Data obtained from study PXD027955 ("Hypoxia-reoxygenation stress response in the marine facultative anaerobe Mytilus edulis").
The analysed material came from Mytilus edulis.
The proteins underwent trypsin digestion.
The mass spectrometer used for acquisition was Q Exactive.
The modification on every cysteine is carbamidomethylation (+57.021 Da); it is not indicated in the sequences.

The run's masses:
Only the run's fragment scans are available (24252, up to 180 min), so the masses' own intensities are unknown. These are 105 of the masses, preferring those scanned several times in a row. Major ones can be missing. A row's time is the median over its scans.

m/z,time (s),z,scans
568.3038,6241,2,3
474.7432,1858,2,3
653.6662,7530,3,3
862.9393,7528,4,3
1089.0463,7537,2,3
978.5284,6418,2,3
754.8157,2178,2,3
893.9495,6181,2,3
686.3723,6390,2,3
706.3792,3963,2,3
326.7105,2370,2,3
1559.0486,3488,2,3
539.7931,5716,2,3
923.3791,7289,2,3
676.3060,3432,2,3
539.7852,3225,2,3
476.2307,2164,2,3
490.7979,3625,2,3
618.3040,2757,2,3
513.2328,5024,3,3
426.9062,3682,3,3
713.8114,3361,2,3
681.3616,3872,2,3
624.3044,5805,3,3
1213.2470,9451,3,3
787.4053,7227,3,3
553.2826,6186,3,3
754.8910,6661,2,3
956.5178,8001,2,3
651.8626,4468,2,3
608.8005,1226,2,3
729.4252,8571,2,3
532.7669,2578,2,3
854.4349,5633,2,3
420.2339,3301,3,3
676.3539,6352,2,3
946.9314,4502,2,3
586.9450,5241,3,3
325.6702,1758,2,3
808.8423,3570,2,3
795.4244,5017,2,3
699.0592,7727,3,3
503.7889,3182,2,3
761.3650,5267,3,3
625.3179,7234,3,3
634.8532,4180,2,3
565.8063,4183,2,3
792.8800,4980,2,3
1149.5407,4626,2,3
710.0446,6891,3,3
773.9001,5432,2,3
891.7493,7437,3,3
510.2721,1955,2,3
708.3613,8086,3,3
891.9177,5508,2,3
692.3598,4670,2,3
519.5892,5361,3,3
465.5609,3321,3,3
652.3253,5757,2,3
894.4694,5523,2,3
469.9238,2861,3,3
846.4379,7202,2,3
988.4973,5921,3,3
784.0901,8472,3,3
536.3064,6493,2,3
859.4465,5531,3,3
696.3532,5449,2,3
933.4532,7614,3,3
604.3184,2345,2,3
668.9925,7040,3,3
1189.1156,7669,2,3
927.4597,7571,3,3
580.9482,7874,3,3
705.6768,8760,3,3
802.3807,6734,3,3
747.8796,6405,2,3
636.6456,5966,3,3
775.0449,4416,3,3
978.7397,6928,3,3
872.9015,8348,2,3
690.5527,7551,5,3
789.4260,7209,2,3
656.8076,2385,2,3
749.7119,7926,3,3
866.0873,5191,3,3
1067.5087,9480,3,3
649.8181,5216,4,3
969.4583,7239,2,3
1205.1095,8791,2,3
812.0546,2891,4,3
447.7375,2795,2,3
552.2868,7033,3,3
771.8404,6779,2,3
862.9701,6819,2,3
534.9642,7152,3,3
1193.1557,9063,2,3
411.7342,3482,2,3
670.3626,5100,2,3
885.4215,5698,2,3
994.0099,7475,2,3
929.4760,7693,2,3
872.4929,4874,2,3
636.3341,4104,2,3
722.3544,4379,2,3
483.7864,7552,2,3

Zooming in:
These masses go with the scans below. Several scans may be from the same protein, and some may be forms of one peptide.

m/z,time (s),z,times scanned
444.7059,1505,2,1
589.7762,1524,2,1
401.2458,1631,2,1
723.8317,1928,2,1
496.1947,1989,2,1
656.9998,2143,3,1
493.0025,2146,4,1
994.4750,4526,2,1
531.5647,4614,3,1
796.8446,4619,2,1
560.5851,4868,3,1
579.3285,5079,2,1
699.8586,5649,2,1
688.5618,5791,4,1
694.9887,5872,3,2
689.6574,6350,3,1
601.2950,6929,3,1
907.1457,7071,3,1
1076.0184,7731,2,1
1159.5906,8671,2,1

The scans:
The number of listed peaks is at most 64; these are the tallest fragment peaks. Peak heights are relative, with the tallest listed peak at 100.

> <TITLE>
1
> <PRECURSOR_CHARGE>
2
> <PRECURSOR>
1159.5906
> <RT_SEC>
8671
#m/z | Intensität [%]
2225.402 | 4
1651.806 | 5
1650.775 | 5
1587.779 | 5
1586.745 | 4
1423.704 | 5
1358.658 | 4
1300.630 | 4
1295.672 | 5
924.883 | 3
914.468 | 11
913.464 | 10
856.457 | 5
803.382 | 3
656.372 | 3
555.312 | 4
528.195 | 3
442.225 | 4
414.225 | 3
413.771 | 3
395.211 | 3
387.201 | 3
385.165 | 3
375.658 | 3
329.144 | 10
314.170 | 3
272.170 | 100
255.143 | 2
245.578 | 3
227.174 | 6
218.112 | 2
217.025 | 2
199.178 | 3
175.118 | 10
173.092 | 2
Annotation: 175.118 = y1, 272.170 = y2, 387.201 = y3, 856.457 = y8, 913.464 = y9, 1358.658 = y13, 1650.775 = y15, 227.174 = b2, 555.312 = b5, 255.143 = y2-NH3, 1423.704 = y14-CH4SO, 199.178 = a2, 314.170 = int(LAE), 329.144 = int(AEQ), 442.225 = int(LAEQ)
Best hit: LLAEQLYENAM[Oxidation]IGAGLLDDPR
Reliability: high

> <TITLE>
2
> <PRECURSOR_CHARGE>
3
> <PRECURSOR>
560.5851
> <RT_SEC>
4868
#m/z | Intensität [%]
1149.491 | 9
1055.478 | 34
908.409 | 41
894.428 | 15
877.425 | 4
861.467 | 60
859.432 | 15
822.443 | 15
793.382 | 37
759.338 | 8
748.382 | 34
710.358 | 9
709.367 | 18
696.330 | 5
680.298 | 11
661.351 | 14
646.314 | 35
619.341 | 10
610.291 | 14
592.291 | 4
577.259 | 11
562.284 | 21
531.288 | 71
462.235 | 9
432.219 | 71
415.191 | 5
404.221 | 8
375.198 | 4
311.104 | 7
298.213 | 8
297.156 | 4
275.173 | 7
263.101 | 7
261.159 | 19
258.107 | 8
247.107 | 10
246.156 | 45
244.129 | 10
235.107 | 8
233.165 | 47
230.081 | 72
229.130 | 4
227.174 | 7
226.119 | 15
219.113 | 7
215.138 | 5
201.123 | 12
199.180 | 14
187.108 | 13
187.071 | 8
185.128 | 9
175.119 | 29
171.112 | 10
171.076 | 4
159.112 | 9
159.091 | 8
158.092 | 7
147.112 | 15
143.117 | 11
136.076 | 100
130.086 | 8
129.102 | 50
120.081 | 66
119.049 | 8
Annotation: 175.119 = y1, 246.156 = y2, 375.198 = y3, 432.219 = y4, 531.288 = y5, 646.314 = y6, 793.382 = y7, 908.409 = y8, 1055.478 = y9, 592.291 = y10++, 311.104 = b2, 158.092 = y1-NH3, 229.130 = y2-NH3, 415.191 = y4-NH3, 247.107 = b2-CH4SO, 187.071 = int(AD), 235.107 = int(FD-CO), 244.129 = int(DK), 258.107 = int(GEA), 263.101 = int(FD), 462.235 = int(ADKF), 120.081 = imm F, 136.076 = imm Y
Best hit: YM[Oxidation]ADKFDFDVGEAR
Reliability: very high

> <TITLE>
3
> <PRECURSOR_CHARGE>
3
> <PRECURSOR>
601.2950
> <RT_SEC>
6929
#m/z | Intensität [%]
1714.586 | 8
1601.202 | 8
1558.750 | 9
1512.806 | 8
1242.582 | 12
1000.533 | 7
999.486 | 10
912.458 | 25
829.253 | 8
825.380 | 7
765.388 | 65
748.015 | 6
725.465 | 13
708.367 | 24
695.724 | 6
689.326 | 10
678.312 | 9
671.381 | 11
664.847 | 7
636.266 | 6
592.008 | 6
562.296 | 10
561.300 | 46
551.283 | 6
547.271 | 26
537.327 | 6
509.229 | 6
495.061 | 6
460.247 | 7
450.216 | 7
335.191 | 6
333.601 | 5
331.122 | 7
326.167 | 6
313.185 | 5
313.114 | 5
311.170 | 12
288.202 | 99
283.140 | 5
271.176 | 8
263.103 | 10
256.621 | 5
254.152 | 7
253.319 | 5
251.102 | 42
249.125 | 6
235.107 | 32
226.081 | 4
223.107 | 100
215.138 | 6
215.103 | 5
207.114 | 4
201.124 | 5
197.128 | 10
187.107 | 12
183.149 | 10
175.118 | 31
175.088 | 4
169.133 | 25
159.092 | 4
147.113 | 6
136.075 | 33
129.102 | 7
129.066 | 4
Annotation: 175.118 = y1, 288.202 = y2, 460.247 = y4, 561.300 = y5, 708.367 = y6, 765.388 = y7, 912.458 = y8, 999.486 = y9, 1242.582 = y11, 251.102 = b2, 271.176 = y2-NH3, 223.107 = a2, 169.133 = int(PV-CO), 197.128 = int(PV), 207.114 = int(SF-CO), 235.107 = int(SF), 249.125 = int(FT), 311.170 = int(PVN), 313.114 = int(NES-H2O), 331.122 = int(NES), 136.075 = imm Y
Best hit: SYLPVNESFGFTGDLR
Reliability: very high

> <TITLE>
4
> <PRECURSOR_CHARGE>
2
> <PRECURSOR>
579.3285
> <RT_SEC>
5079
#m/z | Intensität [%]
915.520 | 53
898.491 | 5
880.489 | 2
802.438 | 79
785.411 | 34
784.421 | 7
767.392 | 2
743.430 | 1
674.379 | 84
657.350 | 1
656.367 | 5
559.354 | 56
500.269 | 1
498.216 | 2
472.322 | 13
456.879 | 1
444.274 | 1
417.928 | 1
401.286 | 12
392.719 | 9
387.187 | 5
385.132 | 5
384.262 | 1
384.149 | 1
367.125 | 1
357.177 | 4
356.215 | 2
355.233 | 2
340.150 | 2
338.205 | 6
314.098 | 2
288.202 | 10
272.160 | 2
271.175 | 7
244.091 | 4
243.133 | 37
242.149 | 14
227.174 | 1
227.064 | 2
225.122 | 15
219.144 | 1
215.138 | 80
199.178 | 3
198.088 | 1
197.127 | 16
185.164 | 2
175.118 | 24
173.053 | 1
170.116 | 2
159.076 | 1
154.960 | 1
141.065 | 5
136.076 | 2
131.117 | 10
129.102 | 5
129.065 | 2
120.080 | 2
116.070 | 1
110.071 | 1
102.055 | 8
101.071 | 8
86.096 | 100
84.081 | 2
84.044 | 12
Annotation: 175.118 = y1, 288.202 = y2, 401.286 = y3, 472.322 = y4, 559.354 = y5, 674.379 = y6, 802.438 = y7, 915.520 = y8, 243.133 = b2, 356.215 = b3, 271.175 = y2-NH3, 384.262 = y3-NH3, 656.367 = y6-H2O, 657.350 = y6-NH3, 784.421 = y7-H2O, 785.411 = y7-NH3, 392.719 = y7-H2O++, 898.491 = y8-NH3, 225.122 = b2-H2O, 338.205 = b3-H2O, 102.055 = a1, 215.138 = a2, 141.065 = int(SA-H2O), 159.076 = int(SA), 199.178 = int(LL-CO), 227.174 = int(LL), 242.149 = int(LQ), 244.091 = int(QD), 272.160 = int(SAL), 355.233 = int(LLQ), 357.177 = int(LQD), 387.187 = int(DSAL), 84.044 = imm E-H2O, 86.096 = imm L/I, 101.071 = imm Q
Best hit: ELLQDSALIR
Reliability: very high

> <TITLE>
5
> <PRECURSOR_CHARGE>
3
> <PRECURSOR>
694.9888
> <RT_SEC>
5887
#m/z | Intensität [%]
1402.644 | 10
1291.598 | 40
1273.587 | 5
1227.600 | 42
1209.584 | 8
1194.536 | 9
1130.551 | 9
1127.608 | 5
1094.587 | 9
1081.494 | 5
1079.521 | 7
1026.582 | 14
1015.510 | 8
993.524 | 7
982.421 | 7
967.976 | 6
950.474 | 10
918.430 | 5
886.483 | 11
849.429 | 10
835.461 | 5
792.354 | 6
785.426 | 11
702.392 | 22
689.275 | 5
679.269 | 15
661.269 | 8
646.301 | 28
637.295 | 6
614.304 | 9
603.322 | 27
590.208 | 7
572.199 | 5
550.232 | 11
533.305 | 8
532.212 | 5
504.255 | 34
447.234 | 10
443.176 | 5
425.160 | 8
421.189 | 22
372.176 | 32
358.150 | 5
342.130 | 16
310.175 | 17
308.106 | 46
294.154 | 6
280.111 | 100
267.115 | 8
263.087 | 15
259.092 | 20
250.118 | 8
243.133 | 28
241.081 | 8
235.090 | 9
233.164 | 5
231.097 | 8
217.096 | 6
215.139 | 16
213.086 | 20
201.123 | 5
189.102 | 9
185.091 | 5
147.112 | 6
Annotation: 147.112 = y1, 310.175 = y2, 447.234 = y3, 504.255 = y4, 603.322 = y5, 702.392 = y6, 849.429 = y7, 950.474 = y8, 1079.521 = y9, 1194.536 = y10, 1291.598 = y11, 646.301 = y11++, 308.106 = b2, 421.189 = b3, 550.232 = b4, 679.269 = b5, 792.354 = b6, 785.426 = y7-CH4SO, 1130.551 = y10-CH4SO, 1227.600 = y11-CH4SO, 1273.587 = y11-H2O, 614.304 = y11-CH4SO++, 637.295 = y11-H2O++, 661.269 = b5-H2O, 280.111 = a2, 185.091 = int(PD-CO), 213.086 = int(PD), 215.139 = int(IE-CO), 231.097 = int(ET), 241.081 = int(EE-H2O), 243.133 = int(IE), 259.092 = int(EE), 294.154 = int(VGH), 342.130 = int(PDE), 358.150 = int(GHY), 372.176 = int(IEE), 443.176 = int(PDET), 590.208 = int(PDETM[Oxidation]), 689.275 = int(PDETM[Oxidation]V)
Best hit: CFIEEIPDETM[Oxidation]VVGHYK
Reliability: very high

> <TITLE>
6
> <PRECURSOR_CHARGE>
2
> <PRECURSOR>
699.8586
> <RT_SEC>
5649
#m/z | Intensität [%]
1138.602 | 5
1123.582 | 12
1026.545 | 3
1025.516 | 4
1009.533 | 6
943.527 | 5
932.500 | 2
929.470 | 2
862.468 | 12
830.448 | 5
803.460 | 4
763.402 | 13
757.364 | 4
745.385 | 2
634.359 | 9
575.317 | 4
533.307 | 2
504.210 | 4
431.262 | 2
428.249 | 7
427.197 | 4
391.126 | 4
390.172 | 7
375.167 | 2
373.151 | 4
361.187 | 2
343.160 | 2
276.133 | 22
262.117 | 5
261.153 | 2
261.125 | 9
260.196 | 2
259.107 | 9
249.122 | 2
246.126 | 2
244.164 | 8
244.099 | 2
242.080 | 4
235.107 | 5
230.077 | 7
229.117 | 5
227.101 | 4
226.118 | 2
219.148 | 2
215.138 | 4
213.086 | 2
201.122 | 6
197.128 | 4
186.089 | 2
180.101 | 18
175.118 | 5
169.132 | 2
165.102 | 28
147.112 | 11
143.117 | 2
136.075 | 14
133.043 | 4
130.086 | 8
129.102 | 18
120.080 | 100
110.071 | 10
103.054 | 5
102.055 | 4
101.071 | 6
Annotation: 147.112 = y1, 260.196 = y2, 533.307 = y4, 634.359 = y5, 763.402 = y6, 862.468 = y7, 1009.533 = y8, 1123.582 = y9, 276.133 = b2, 390.172 = b3, 129.102 = y1-H2O, 130.086 = y1-NH3, 745.385 = y6-H2O, 259.107 = b2-NH3, 373.151 = b3-NH3, 201.122 = int(VE-CO), 229.117 = int(VE), 262.117 = int(NF), 361.187 = int(NFV), 375.167 = int(TCL), 391.126 = int(ETC), 504.210 = int(ETCL), 101.071 = imm Q, 102.055 = imm E, 120.080 = imm F, 133.043 = imm C(cam)
Best hit: FQNFVETCLIK
Reliability: very high

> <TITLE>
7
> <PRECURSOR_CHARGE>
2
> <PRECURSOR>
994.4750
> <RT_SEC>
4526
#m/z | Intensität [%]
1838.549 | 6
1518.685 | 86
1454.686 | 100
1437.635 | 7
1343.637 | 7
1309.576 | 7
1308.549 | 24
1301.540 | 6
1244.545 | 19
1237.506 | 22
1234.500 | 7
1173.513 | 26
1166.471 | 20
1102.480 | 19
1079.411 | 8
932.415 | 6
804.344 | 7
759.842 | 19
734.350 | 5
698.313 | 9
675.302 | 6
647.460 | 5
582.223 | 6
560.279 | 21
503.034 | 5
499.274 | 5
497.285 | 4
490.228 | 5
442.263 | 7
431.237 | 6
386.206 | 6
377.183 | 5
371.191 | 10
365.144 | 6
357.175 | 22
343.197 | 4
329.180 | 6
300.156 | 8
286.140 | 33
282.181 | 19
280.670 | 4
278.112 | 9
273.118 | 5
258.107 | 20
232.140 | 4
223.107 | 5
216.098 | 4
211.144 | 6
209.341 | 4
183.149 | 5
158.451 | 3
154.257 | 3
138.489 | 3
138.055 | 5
Annotation: 232.140 = y2, 431.237 = y4, 560.279 = y5, 675.302 = y6, 804.344 = y7, 932.415 = y8, 1166.471 = y10, 1237.506 = y11, 1308.549 = y12, 1518.685 = y14, 759.842 = y14++, 286.140 = b3, 357.175 = b4, 1102.480 = y10-CH4SO, 1173.513 = y11-CH4SO, 1244.545 = y12-CH4SO, 1454.686 = y14-CH4SO, 329.180 = a4, 183.149 = int(LP-CO), 211.144 = int(LP), 258.107 = int(QE), 282.181 = int(ALP), 300.156 = int(DAL), 343.197 = int(LAAS), 371.191 = int(ADAL)
Best hit: VADALPLAASM[Oxidation]QEDEQAGR
Reliability: very high

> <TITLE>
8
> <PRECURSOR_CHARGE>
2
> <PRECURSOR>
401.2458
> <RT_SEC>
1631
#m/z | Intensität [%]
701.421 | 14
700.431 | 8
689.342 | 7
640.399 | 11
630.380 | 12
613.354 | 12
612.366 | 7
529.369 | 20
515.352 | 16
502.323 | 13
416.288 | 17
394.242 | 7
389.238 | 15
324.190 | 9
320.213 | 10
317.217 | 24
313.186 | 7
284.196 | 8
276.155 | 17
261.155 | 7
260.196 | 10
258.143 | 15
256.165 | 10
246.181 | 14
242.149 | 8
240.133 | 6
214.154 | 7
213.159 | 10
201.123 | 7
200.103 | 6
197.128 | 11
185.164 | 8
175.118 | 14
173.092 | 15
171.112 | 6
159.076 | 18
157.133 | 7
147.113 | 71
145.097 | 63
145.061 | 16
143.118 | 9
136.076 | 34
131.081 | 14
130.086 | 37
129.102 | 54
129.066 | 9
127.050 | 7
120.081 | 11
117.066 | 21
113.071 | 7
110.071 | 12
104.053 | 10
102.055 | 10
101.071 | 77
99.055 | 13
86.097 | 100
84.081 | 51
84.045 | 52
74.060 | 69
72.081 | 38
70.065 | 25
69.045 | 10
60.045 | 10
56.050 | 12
Annotation: 147.113 = y1, 246.181 = y2, 317.217 = y3, 416.288 = y4, 529.369 = y5, 145.061 = b2, 129.102 = y1-H2O, 130.086 = y1-NH3, 640.399 = y6-NH3, 127.050 = b2-H2O, 117.066 = a2, 284.196 = int(LVA), 60.045 = imm S, 72.081 = imm V, 84.045 = imm Q-NH3, 84.081 = imm K-NH3, 86.097 = imm L/I, 101.071 = imm Q
Best hit: GSQLVAVK
Reliability: high

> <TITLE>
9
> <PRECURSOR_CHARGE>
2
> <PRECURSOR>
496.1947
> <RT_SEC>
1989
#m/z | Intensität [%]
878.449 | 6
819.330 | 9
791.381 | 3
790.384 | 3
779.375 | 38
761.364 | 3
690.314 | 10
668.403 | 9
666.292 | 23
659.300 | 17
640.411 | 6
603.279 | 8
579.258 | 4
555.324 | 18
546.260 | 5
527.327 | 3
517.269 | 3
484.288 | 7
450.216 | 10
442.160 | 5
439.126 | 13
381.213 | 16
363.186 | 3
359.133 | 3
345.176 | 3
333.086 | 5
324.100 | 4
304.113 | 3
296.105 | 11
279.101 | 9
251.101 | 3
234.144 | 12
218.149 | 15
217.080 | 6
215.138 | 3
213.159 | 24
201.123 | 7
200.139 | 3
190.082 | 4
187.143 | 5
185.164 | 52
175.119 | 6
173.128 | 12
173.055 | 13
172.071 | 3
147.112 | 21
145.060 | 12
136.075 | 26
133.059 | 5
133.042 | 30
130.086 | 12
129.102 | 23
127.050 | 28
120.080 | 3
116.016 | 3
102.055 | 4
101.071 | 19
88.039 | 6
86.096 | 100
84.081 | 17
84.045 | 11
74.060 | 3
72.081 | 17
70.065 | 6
Annotation: 147.112 = y1, 218.149 = y2, 381.213 = y3, 659.300 = y5, 819.330 = y6, 173.055 = b2, 333.086 = b3, 129.102 = y1-H2O, 130.086 = y1-NH3, 200.139 = y2-H2O, 201.123 = y2-NH3, 145.060 = a2, 84.081 = imm K-NH3, 88.039 = imm D, 133.042 = imm C(cam), 136.075 = imm Y
Best hit: GDCYDYAK
Reliability: very high
Probable second peptide in the scan: VRVEALQSGGGQER [z=3] - 175.119 = y1, 484.288 = b4, 546.260 = y5, 555.324 = b5, 603.279 = y6, 668.403 = b6, 690.314 = y7

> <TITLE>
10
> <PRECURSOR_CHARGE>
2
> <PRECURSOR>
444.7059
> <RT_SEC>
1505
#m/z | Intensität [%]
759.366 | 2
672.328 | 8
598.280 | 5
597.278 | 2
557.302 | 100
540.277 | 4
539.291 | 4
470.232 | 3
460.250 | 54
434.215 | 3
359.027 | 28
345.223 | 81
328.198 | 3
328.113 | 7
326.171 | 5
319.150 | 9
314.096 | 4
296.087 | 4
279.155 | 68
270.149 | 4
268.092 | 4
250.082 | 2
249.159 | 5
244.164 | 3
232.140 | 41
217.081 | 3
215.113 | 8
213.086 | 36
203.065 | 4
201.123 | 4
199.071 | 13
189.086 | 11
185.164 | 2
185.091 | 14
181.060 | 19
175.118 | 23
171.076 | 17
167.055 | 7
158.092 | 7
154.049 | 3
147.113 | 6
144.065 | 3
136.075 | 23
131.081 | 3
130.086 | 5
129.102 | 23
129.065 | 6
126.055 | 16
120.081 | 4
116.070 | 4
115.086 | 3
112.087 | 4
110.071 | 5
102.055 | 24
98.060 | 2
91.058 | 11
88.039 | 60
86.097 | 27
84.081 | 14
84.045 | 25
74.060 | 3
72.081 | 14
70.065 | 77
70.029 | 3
Annotation: 175.118 = y1, 232.140 = y2, 345.223 = y3, 460.250 = y4, 557.302 = y5, 279.155 = y5++, 672.328 = y6, 759.366 = y7, 217.081 = b2, 158.092 = y1-NH3, 215.113 = y2-NH3, 328.198 = y3-NH3, 539.291 = y5-H2O, 540.277 = y5-NH3, 270.149 = y5-H2O++, 199.071 = b2-H2O, 314.096 = b3-H2O, 102.055 = a1, 189.086 = a2, 185.091 = int(DP-CO), 203.065 = int(SD), 213.086 = int(DP), 326.171 = int(PDL), 328.113 = int(DPD), 70.065 = imm P, 84.045 = imm E-H2O, 86.097 = imm L/I, 88.039 = imm D, 112.087 = imm R-NH3
Best hit: ESDPDLGR
Reliability: very high

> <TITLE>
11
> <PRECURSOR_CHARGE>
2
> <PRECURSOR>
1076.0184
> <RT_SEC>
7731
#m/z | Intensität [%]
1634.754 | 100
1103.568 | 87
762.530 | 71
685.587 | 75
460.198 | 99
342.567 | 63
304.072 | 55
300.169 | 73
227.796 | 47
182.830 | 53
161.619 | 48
Annotation: 1103.568 = y10, 300.169 = b2, 460.198 = b3
Best hit: IWCFGPEGTGPNLLM[Oxidation]DVTK
Reliability: low

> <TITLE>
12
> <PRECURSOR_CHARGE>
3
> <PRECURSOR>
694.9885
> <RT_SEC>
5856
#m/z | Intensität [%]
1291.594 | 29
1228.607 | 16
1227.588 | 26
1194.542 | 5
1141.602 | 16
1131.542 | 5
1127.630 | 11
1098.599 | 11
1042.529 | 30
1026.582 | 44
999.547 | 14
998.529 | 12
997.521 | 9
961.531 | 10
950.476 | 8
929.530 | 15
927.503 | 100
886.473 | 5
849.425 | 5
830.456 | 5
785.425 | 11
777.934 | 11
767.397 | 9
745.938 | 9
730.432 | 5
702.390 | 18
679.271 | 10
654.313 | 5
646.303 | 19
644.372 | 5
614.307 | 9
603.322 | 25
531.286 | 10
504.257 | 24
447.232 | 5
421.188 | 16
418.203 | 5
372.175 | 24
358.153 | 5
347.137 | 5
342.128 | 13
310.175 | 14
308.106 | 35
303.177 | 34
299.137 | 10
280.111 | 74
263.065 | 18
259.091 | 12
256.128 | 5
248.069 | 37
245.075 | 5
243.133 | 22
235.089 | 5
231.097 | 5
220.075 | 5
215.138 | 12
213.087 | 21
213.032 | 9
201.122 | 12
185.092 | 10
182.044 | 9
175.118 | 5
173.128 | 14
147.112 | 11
The same precursor as scan 5. Recurring here: scan 5's y4, y5, y6, y7, y8, y10, y11 and y11++.
Annotation: 147.112 = y1, 310.175 = y2, 447.232 = y3, 504.257 = y4, 603.322 = y5, 702.390 = y6, 849.425 = y7, 950.476 = y8, 1194.542 = y10, 1291.594 = y11, 646.303 = y11++, 308.106 = b2, 421.188 = b3, 679.271 = b5, 785.425 = y7-CH4SO, 886.473 = y8-CH4SO, 1227.588 = y11-CH4SO, 280.111 = a2, 342.128 = int(PDE), 372.175 = int(IEE)
Best hit: CFIEEIPDETM[Oxidation]VVGHYK
Reliability: very high
Probable second peptide in the scan: SCVDPWLLDQR [z=2] - 175.118 = y1, 248.069 = b2, 303.177 = y2, 347.137 = b3, 418.203 = y3, 531.286 = y4, 644.372 = y5, 927.503 = y7, 1042.529 = y8, 1141.602 = y9

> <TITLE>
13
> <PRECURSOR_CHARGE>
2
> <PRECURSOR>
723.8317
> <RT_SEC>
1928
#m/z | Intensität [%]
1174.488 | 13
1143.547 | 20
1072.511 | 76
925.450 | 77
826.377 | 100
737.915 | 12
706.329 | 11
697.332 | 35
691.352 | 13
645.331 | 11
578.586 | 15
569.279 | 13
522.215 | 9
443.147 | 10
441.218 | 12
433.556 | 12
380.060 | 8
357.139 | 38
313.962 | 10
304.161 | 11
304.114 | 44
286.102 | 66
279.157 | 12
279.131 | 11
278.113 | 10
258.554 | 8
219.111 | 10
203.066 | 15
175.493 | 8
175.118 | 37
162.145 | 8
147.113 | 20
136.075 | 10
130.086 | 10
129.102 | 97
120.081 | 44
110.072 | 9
Annotation: 175.118 = y1, 304.161 = y2, 441.218 = y3, 569.279 = y4, 697.332 = y5, 826.377 = y6, 925.450 = y7, 1072.511 = y8, 1143.547 = y9, 203.066 = b2, 304.114 = b3, 522.215 = b5, 286.102 = b3-H2O, 357.139 = b4-H2O, 219.111 = int(AF), 110.072 = imm H, 120.081 = imm F
Best hit: SDTAFVEQQHER
Reliability: very high

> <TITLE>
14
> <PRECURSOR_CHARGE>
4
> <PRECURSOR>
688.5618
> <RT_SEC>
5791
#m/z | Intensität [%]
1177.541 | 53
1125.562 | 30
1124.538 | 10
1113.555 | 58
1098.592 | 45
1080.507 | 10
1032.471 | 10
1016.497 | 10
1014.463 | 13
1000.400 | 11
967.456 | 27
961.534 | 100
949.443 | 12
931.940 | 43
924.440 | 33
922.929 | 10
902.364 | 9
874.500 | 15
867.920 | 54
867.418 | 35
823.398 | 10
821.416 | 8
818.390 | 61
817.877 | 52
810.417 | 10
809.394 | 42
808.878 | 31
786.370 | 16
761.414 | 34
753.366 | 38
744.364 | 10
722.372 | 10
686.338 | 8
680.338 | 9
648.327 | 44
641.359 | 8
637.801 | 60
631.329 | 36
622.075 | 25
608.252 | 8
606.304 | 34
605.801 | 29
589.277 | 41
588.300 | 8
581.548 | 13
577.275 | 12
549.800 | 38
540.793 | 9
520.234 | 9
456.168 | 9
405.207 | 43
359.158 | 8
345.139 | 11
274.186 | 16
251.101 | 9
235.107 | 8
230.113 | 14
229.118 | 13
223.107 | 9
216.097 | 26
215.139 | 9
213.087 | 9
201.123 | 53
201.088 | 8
Annotation: 405.207 = y3, 520.234 = y4, 648.327 = y5, 761.414 = y6, 874.500 = y7, 961.534 = y8, 1098.592 = y9, 549.800 = y9++, 631.329 = y10++, 753.366 = y12++, 817.877 = y13++, 867.418 = y14++, 931.940 = y15++, 967.456 = y16++, 216.097 = b2, 345.139 = b3, 540.793 = y9-H2O++, 680.338 = y11-NH3++, 744.364 = y12-H2O++, 808.878 = y13-H2O++, 922.929 = y15-H2O++, 201.088 = int(EA), 201.123 = int(SI), 229.118 = int(EV), 230.113 = int(TQ), 867.920 = y14++ M+1
Best hit: NTEDTQEAEVEEDYHSIIKDTER
Reliability: very high

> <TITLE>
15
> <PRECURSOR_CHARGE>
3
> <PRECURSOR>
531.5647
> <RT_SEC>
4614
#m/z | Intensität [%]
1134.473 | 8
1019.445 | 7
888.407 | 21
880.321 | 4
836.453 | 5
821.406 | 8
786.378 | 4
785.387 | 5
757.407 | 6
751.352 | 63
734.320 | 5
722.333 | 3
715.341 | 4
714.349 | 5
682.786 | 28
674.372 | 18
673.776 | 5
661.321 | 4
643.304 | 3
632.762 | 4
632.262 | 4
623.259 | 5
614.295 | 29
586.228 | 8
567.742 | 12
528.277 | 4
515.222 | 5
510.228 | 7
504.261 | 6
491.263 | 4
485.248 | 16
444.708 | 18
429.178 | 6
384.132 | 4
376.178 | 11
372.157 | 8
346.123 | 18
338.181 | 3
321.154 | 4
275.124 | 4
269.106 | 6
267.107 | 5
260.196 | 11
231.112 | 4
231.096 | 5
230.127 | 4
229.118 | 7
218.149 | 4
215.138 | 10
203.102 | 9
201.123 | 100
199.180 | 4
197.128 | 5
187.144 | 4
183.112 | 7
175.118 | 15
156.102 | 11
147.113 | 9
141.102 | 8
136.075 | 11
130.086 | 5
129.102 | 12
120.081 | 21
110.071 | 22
Annotation: 175.118 = y1, 338.181 = y2, 485.248 = y3, 614.295 = y4, 751.352 = y5, 376.178 = y5++, 888.407 = y6, 444.708 = y6++, 1019.445 = y7, 510.228 = y7++, 1134.473 = y8, 567.742 = y8++, 632.262 = y9++, 682.786 = y10++, 229.118 = b2, 321.154 = y2-NH3, 734.320 = y5-NH3, 623.259 = y9-H2O++, 673.776 = y10-H2O++, 201.123 = a2, 187.144 = int(IT-CO), 197.128 = int(IT-H2O), 203.102 = int(TE-CO), 215.138 = int(IT), 231.096 = int(TE), 267.107 = int(HE), 269.106 = int(MH), 275.124 = int(HH), 346.123 = int(TED), 384.132 = int(DMH), 110.071 = imm H, 120.081 = imm F, 136.075 = imm Y, 632.762 = y9++ M+1
Best hit: DITEDMHHEFYR
Reliability: very high

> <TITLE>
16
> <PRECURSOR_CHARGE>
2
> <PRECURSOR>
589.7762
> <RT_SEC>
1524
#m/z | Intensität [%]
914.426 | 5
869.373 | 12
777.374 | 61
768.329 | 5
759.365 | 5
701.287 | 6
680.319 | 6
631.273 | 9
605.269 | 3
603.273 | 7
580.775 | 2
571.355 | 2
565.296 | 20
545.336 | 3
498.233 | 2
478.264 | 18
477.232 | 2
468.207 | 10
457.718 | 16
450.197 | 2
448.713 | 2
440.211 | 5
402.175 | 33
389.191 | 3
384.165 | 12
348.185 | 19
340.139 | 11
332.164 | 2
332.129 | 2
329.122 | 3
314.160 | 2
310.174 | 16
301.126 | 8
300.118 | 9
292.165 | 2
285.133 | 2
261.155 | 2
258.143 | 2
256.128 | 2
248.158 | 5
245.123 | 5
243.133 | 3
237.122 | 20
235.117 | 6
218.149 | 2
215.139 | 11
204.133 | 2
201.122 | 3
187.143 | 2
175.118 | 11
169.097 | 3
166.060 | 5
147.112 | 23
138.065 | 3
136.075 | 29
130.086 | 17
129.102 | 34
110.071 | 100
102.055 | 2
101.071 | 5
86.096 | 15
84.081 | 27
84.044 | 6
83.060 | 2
Annotation: 147.112 = y1, 310.174 = y2, 478.264 = y4, 565.296 = y5, 680.319 = y6, 777.374 = y7, 389.191 = y7++, 914.426 = y8, 457.718 = y8++, 402.175 = b3, 701.287 = b6, 869.373 = b8, 129.102 = y1-H2O, 130.086 = y1-NH3, 292.165 = y2-H2O, 759.365 = y7-H2O, 448.713 = y8-H2O++, 384.165 = b3-H2O, 237.122 = a2, 580.775 = precursor-H2O++, 169.097 = int(PA), 235.117 = int(HP), 256.128 = int(SPA), 300.118 = int(PDS), 301.126 = int(YH), 468.207 = int(PDSPA), 631.273 = int(PDSPAY), 84.081 = imm K-NH3, 110.071 = imm H, 136.075 = imm Y
Best hit: TYHPDSPAYK
Reliability: very high

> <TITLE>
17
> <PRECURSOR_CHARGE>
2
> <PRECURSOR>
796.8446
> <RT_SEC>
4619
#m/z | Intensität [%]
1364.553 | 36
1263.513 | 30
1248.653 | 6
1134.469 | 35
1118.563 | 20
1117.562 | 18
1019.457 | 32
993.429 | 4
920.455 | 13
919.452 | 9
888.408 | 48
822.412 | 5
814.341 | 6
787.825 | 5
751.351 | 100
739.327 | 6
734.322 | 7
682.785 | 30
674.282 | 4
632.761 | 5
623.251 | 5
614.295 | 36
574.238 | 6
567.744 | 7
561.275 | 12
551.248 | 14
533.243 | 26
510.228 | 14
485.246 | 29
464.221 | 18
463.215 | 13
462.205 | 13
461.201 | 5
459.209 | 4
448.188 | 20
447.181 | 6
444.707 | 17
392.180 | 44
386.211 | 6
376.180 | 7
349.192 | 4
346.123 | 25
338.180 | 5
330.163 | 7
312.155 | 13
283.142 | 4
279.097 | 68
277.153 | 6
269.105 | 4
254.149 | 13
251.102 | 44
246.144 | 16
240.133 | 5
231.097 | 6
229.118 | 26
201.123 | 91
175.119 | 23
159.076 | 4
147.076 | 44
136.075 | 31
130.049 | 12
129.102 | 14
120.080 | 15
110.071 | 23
Same neutral mass as scan 15, in a different charge state and at about the same time. Recurring here: that scan's y5, y6, y6++, y7, y7++, y8, y8++ and y10++.
Annotation: 175.119 = y1, 338.180 = y2, 485.246 = y3, 614.295 = y4, 751.351 = y5, 888.408 = y6, 444.707 = y6++, 1019.457 = y7, 510.228 = y7++, 1134.469 = y8, 567.744 = y8++, 1263.513 = y9, 1364.553 = y10, 682.785 = y10++, 739.327 = y11++, 229.118 = b2, 330.163 = b3, 459.209 = b4, 574.238 = b5, 734.322 = y5-NH3, 623.251 = y9-H2O++, 674.282 = y10-NH3++, 312.155 = b3-H2O, 201.123 = a2, 787.825 = precursor-H2O++, 231.097 = int(TE), 269.105 = int(MH), 346.123 = int(TED), 110.071 = imm H, 120.080 = imm F, 136.075 = imm Y
Best hit: DITEDMHHEFYR
Reliability: very high

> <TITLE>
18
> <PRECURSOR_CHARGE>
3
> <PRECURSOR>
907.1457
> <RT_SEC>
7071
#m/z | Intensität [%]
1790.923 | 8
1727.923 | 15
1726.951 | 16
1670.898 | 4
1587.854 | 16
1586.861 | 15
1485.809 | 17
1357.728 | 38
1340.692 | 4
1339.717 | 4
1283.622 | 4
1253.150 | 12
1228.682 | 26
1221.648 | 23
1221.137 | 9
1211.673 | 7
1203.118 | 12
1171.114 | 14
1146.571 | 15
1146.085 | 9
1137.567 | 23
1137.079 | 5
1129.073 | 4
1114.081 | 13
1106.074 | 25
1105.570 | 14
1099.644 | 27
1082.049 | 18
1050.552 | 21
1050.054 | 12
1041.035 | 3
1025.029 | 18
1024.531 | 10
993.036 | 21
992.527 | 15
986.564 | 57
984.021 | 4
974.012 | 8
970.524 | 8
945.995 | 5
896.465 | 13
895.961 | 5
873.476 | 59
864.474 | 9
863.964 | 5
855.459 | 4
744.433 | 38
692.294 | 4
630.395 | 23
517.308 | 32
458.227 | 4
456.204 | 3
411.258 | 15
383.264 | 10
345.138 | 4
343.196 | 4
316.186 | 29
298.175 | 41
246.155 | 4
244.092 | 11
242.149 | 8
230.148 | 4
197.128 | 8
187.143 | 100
Annotation: 246.155 = y2, 517.308 = y5, 630.395 = y6, 744.433 = y7, 873.476 = y8, 986.564 = y9, 1099.644 = y10, 1228.682 = y11, 1357.728 = y12, 1485.809 = y13, 1586.861 = y14, 1790.923 = y16, 895.961 = y16++, 974.012 = y18++, 1024.531 = y19++, 1082.049 = y20++, 1146.085 = y21++, 1253.150 = y23++, 316.186 = b3, 855.459 = y8-H2O, 1339.717 = y12-H2O, 1340.692 = y12-NH3, 863.964 = y16-CH4SO++, 1050.054 = y20-CH4SO++, 1114.081 = y21-CH4SO++, 1137.079 = y21-H2O++, 1137.567 = y21-NH3++, 1221.137 = y23-CH4SO++, 197.128 = b2-H2O, 298.175 = b3-H2O, 411.258 = b4-H2O, 187.143 = a2, 230.148 = int(TK), 242.149 = int(IQ), 244.092 = int(QD), 343.196 = int(TIQ), 345.138 = int(QDT), 1025.029 = y19++ M+1, 1050.552 = y20-CH4SO++ M+1, 1221.648 = y23-CH4SO++ M+1, 1587.854 = y14 M+1
Best hit: TLTIQDTGVGM[Oxidation]TKEEIIENLGTIAR
Reliability: very high

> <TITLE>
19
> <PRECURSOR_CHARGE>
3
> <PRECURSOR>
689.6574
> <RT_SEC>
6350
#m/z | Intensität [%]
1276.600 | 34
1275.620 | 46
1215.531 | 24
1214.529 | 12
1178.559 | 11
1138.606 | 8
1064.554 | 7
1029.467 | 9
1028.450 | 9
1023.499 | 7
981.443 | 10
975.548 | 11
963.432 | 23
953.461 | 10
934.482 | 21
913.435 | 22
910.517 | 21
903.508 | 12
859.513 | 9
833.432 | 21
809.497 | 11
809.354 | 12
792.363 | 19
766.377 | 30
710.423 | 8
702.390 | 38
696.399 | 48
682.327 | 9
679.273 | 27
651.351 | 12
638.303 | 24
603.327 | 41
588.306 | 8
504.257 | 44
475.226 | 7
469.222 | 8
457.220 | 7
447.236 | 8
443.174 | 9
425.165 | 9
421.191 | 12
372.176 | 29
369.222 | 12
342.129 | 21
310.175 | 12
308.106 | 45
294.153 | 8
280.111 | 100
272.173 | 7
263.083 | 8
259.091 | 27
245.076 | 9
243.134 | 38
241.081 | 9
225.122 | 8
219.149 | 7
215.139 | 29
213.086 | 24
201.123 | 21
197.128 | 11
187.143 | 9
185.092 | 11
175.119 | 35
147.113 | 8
Compared with scan 12, the neutral mass is about 15.99 Da lighter. Recurring here: that scan's b3, b5, y1, y2, y3, y4, y5 and y6. Shifted by that mass, divided by the ion's charge: scan 12's y7 to 833.432, y8 to 934.482, y10 to 1178.559, y11 to 1275.620, y11++ to 638.303.
Annotation: 147.113 = y1, 310.175 = y2, 447.236 = y3, 504.257 = y4, 603.327 = y5, 702.390 = y6, 833.432 = y7, 934.482 = y8, 1178.559 = y10, 1275.620 = y11, 638.303 = y11++, 308.106 = b2, 421.191 = b3, 679.273 = b5, 792.363 = b6, 280.111 = a2, 294.153 = int(VGH), 342.129 = int(PDE), 372.176 = int(IEE), 443.174 = int(PDET), 457.220 = int(VGHY)
Best hit: CFIEEIPDETMVVGHYK
Reliability: very high

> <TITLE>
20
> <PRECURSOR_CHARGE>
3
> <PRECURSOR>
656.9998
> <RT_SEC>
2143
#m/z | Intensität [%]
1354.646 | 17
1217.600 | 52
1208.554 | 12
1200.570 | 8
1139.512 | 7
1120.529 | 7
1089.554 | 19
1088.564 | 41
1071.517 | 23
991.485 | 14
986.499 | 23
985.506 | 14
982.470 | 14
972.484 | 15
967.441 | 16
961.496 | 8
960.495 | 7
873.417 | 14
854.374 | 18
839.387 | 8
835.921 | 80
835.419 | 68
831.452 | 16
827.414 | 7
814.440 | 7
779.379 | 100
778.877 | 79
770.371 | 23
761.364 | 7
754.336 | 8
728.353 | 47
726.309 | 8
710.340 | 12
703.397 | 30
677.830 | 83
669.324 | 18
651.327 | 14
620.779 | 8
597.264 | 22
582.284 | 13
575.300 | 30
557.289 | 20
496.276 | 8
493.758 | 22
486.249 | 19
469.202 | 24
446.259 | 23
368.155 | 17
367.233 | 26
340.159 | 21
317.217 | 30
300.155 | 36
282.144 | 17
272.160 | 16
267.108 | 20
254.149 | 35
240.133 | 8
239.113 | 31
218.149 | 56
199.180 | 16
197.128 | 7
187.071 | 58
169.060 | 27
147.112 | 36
Annotation: 147.112 = y1, 218.149 = y2, 317.217 = y3, 446.259 = y4, 575.300 = y5, 703.397 = y6, 831.452 = y7, 960.495 = y8, 1217.600 = y10, 1354.646 = y11, 677.830 = y11++, 728.353 = y12++, 778.877 = y13++, 835.419 = y14++, 187.071 = b2, 300.155 = b3, 557.289 = y5-H2O, 1071.517 = y9-NH3, 1200.570 = y10-NH3, 669.324 = y11-NH3++, 770.371 = y13-NH3++, 169.060 = b2-H2O, 282.144 = b3-H2O, 496.276 = b5-H2O, 991.485 = b9-H2O, 1120.529 = b10-H2O, 272.160 = a3, 651.327 = precursor-NH3+++, 239.113 = int(TH), 267.108 = int(HE), 340.159 = int(TTH), 368.155 = int(THE), 469.202 = int(TTHE), 779.379 = y13++ M+1, 835.921 = y14++ M+1, 961.496 = y8 M+1
Best hit: EGIITTHEQEQKEEVAK
Reliability: very high

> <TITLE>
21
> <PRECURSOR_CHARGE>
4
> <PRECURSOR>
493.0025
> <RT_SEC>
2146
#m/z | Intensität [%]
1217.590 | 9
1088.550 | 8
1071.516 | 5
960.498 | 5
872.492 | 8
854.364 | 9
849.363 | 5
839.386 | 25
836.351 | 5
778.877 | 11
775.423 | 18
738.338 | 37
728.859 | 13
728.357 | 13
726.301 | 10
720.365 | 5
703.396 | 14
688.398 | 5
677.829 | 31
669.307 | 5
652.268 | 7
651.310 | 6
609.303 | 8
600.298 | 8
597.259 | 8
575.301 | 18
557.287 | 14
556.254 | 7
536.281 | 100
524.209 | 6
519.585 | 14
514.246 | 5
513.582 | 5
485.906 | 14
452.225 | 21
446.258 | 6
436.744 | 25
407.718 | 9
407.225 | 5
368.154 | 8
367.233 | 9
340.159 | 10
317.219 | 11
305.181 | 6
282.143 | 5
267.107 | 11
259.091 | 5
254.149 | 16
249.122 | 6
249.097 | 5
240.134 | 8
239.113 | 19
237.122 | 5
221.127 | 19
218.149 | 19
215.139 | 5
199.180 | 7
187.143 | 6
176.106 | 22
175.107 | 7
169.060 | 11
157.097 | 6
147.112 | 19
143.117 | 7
Same neutral mass as scan 20, in a different charge state and at about the same time. Recurring here: that scan's y4, y5, y6, y8, y10, y11++, y12++ and y13++.
Annotation: 147.112 = y1, 218.149 = y2, 317.219 = y3, 446.258 = y4, 575.301 = y5, 703.396 = y6, 960.498 = y8, 1088.550 = y9, 1217.590 = y10, 609.303 = y10++, 677.829 = y11++, 452.225 = y11+++, 728.357 = y12++, 485.906 = y12+++, 778.877 = y13++, 519.585 = y13+++, 557.287 = y14+++, 407.225 = y7-H2O++, 407.718 = y7-NH3++, 1071.516 = y9-NH3, 600.298 = y10-H2O++, 169.060 = b2-H2O, 282.143 = b3-H2O, 340.159 = int(TTH), 368.154 = int(THE), 524.209 = int(HEQE), 728.859 = y12++ M+1
Best hit: EGIITTHEQEQKEEVAK
Reliability: very high

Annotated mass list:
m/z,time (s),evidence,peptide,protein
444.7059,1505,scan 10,ESDPDLGR,TRAP1 (A0A8S3QNR0)
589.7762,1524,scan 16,TYHPDSPAYK,TRAP1 (A0A8S3QNR0)
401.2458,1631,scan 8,GSQLVAVK,-
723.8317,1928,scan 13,SDTAFVEQQHER,non-specific serine/threonine protein kinase (A0A8S3VGS3)
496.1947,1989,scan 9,GDCYDYAK,TRAP1 (A0A8S3QNR0)
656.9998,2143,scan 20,EGIITTHEQEQKEEVAK,TRAP1 (A0A8S3QNR0)
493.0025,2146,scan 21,EGIITTHEQEQKEEVAK,TRAP1 (A0A8S3QNR0)
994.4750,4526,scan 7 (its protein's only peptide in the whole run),VADALPLAASM[Oxidation]QEDEQAGR,SEC22 (A0A8S3UHH1) (rests on one peptide)
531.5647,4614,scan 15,DITEDMHHEFYR,TRAP1 (A0A8S3QNR0)
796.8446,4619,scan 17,DITEDMHHEFYR,TRAP1 (A0A8S3QNR0)
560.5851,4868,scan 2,YM[Oxidation]ADKFDFDVGEAR,EEF2 (A0A8S3SSX2)
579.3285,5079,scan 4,ELLQDSALIR,TRAP1 (A0A8S3QNR0)
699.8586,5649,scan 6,FQNFVETCLIK,non-specific serine/threonine protein kinase (A0A8S3VGS3)
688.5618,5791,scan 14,NTEDTQEAEVEEDYHSIIKDTER,TRAP1 (A0A8S3QNR0)
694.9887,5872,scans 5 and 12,CFIEEIPDETM[Oxidation]VVGHYK,TMED4_9_11 (A0A8S3TF10)
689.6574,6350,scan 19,CFIEEIPDETMVVGHYK,TMED4_9_11 (A0A8S3TF10)
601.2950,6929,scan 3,SYLPVNESFGFTGDLR,a variant or close relative of EEF2 (A0A8S3SSX2)
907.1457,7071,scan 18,TLTIQDTGVGM[Oxidation]TKEEIIENLGTIAR,TRAP1 (A0A8S3QNR0)
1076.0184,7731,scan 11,IWCFGPEGTGPNLLM[Oxidation]DVTK (uncertain),"EEF2 (A0A8S3SSX2), if the peptide is right"
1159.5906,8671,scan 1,LLAEQLYENAM[Oxidation]IGAGLLDDPR,TRAP1 (A0A8S3QNR0)

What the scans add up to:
- Scans 1, 4, 9, 10, 14, 15, 16, 17, 18, 20 and 21: 9 peptides of TRAP1 (MEDL_12079, A0A8S3QNR0). These scans cover residues 75-97, 173-197, 242-251, 280-287, 326-337, 423-432, 470-486 and 688-716 of its 733 residues.
- Scans 2 and 3: 2 peptides of EEF2 (MEDL_37156, A0A8S3SSX2) or of its close relatives. Scan 11 may belong here too.
- Scans 6 and 13: 2 peptides of non-specific serine/threonine protein kinase (MEDL_68172, A0A8S3VGS3). These scans cover residues 260-270 and 586-597 of its 1050 residues.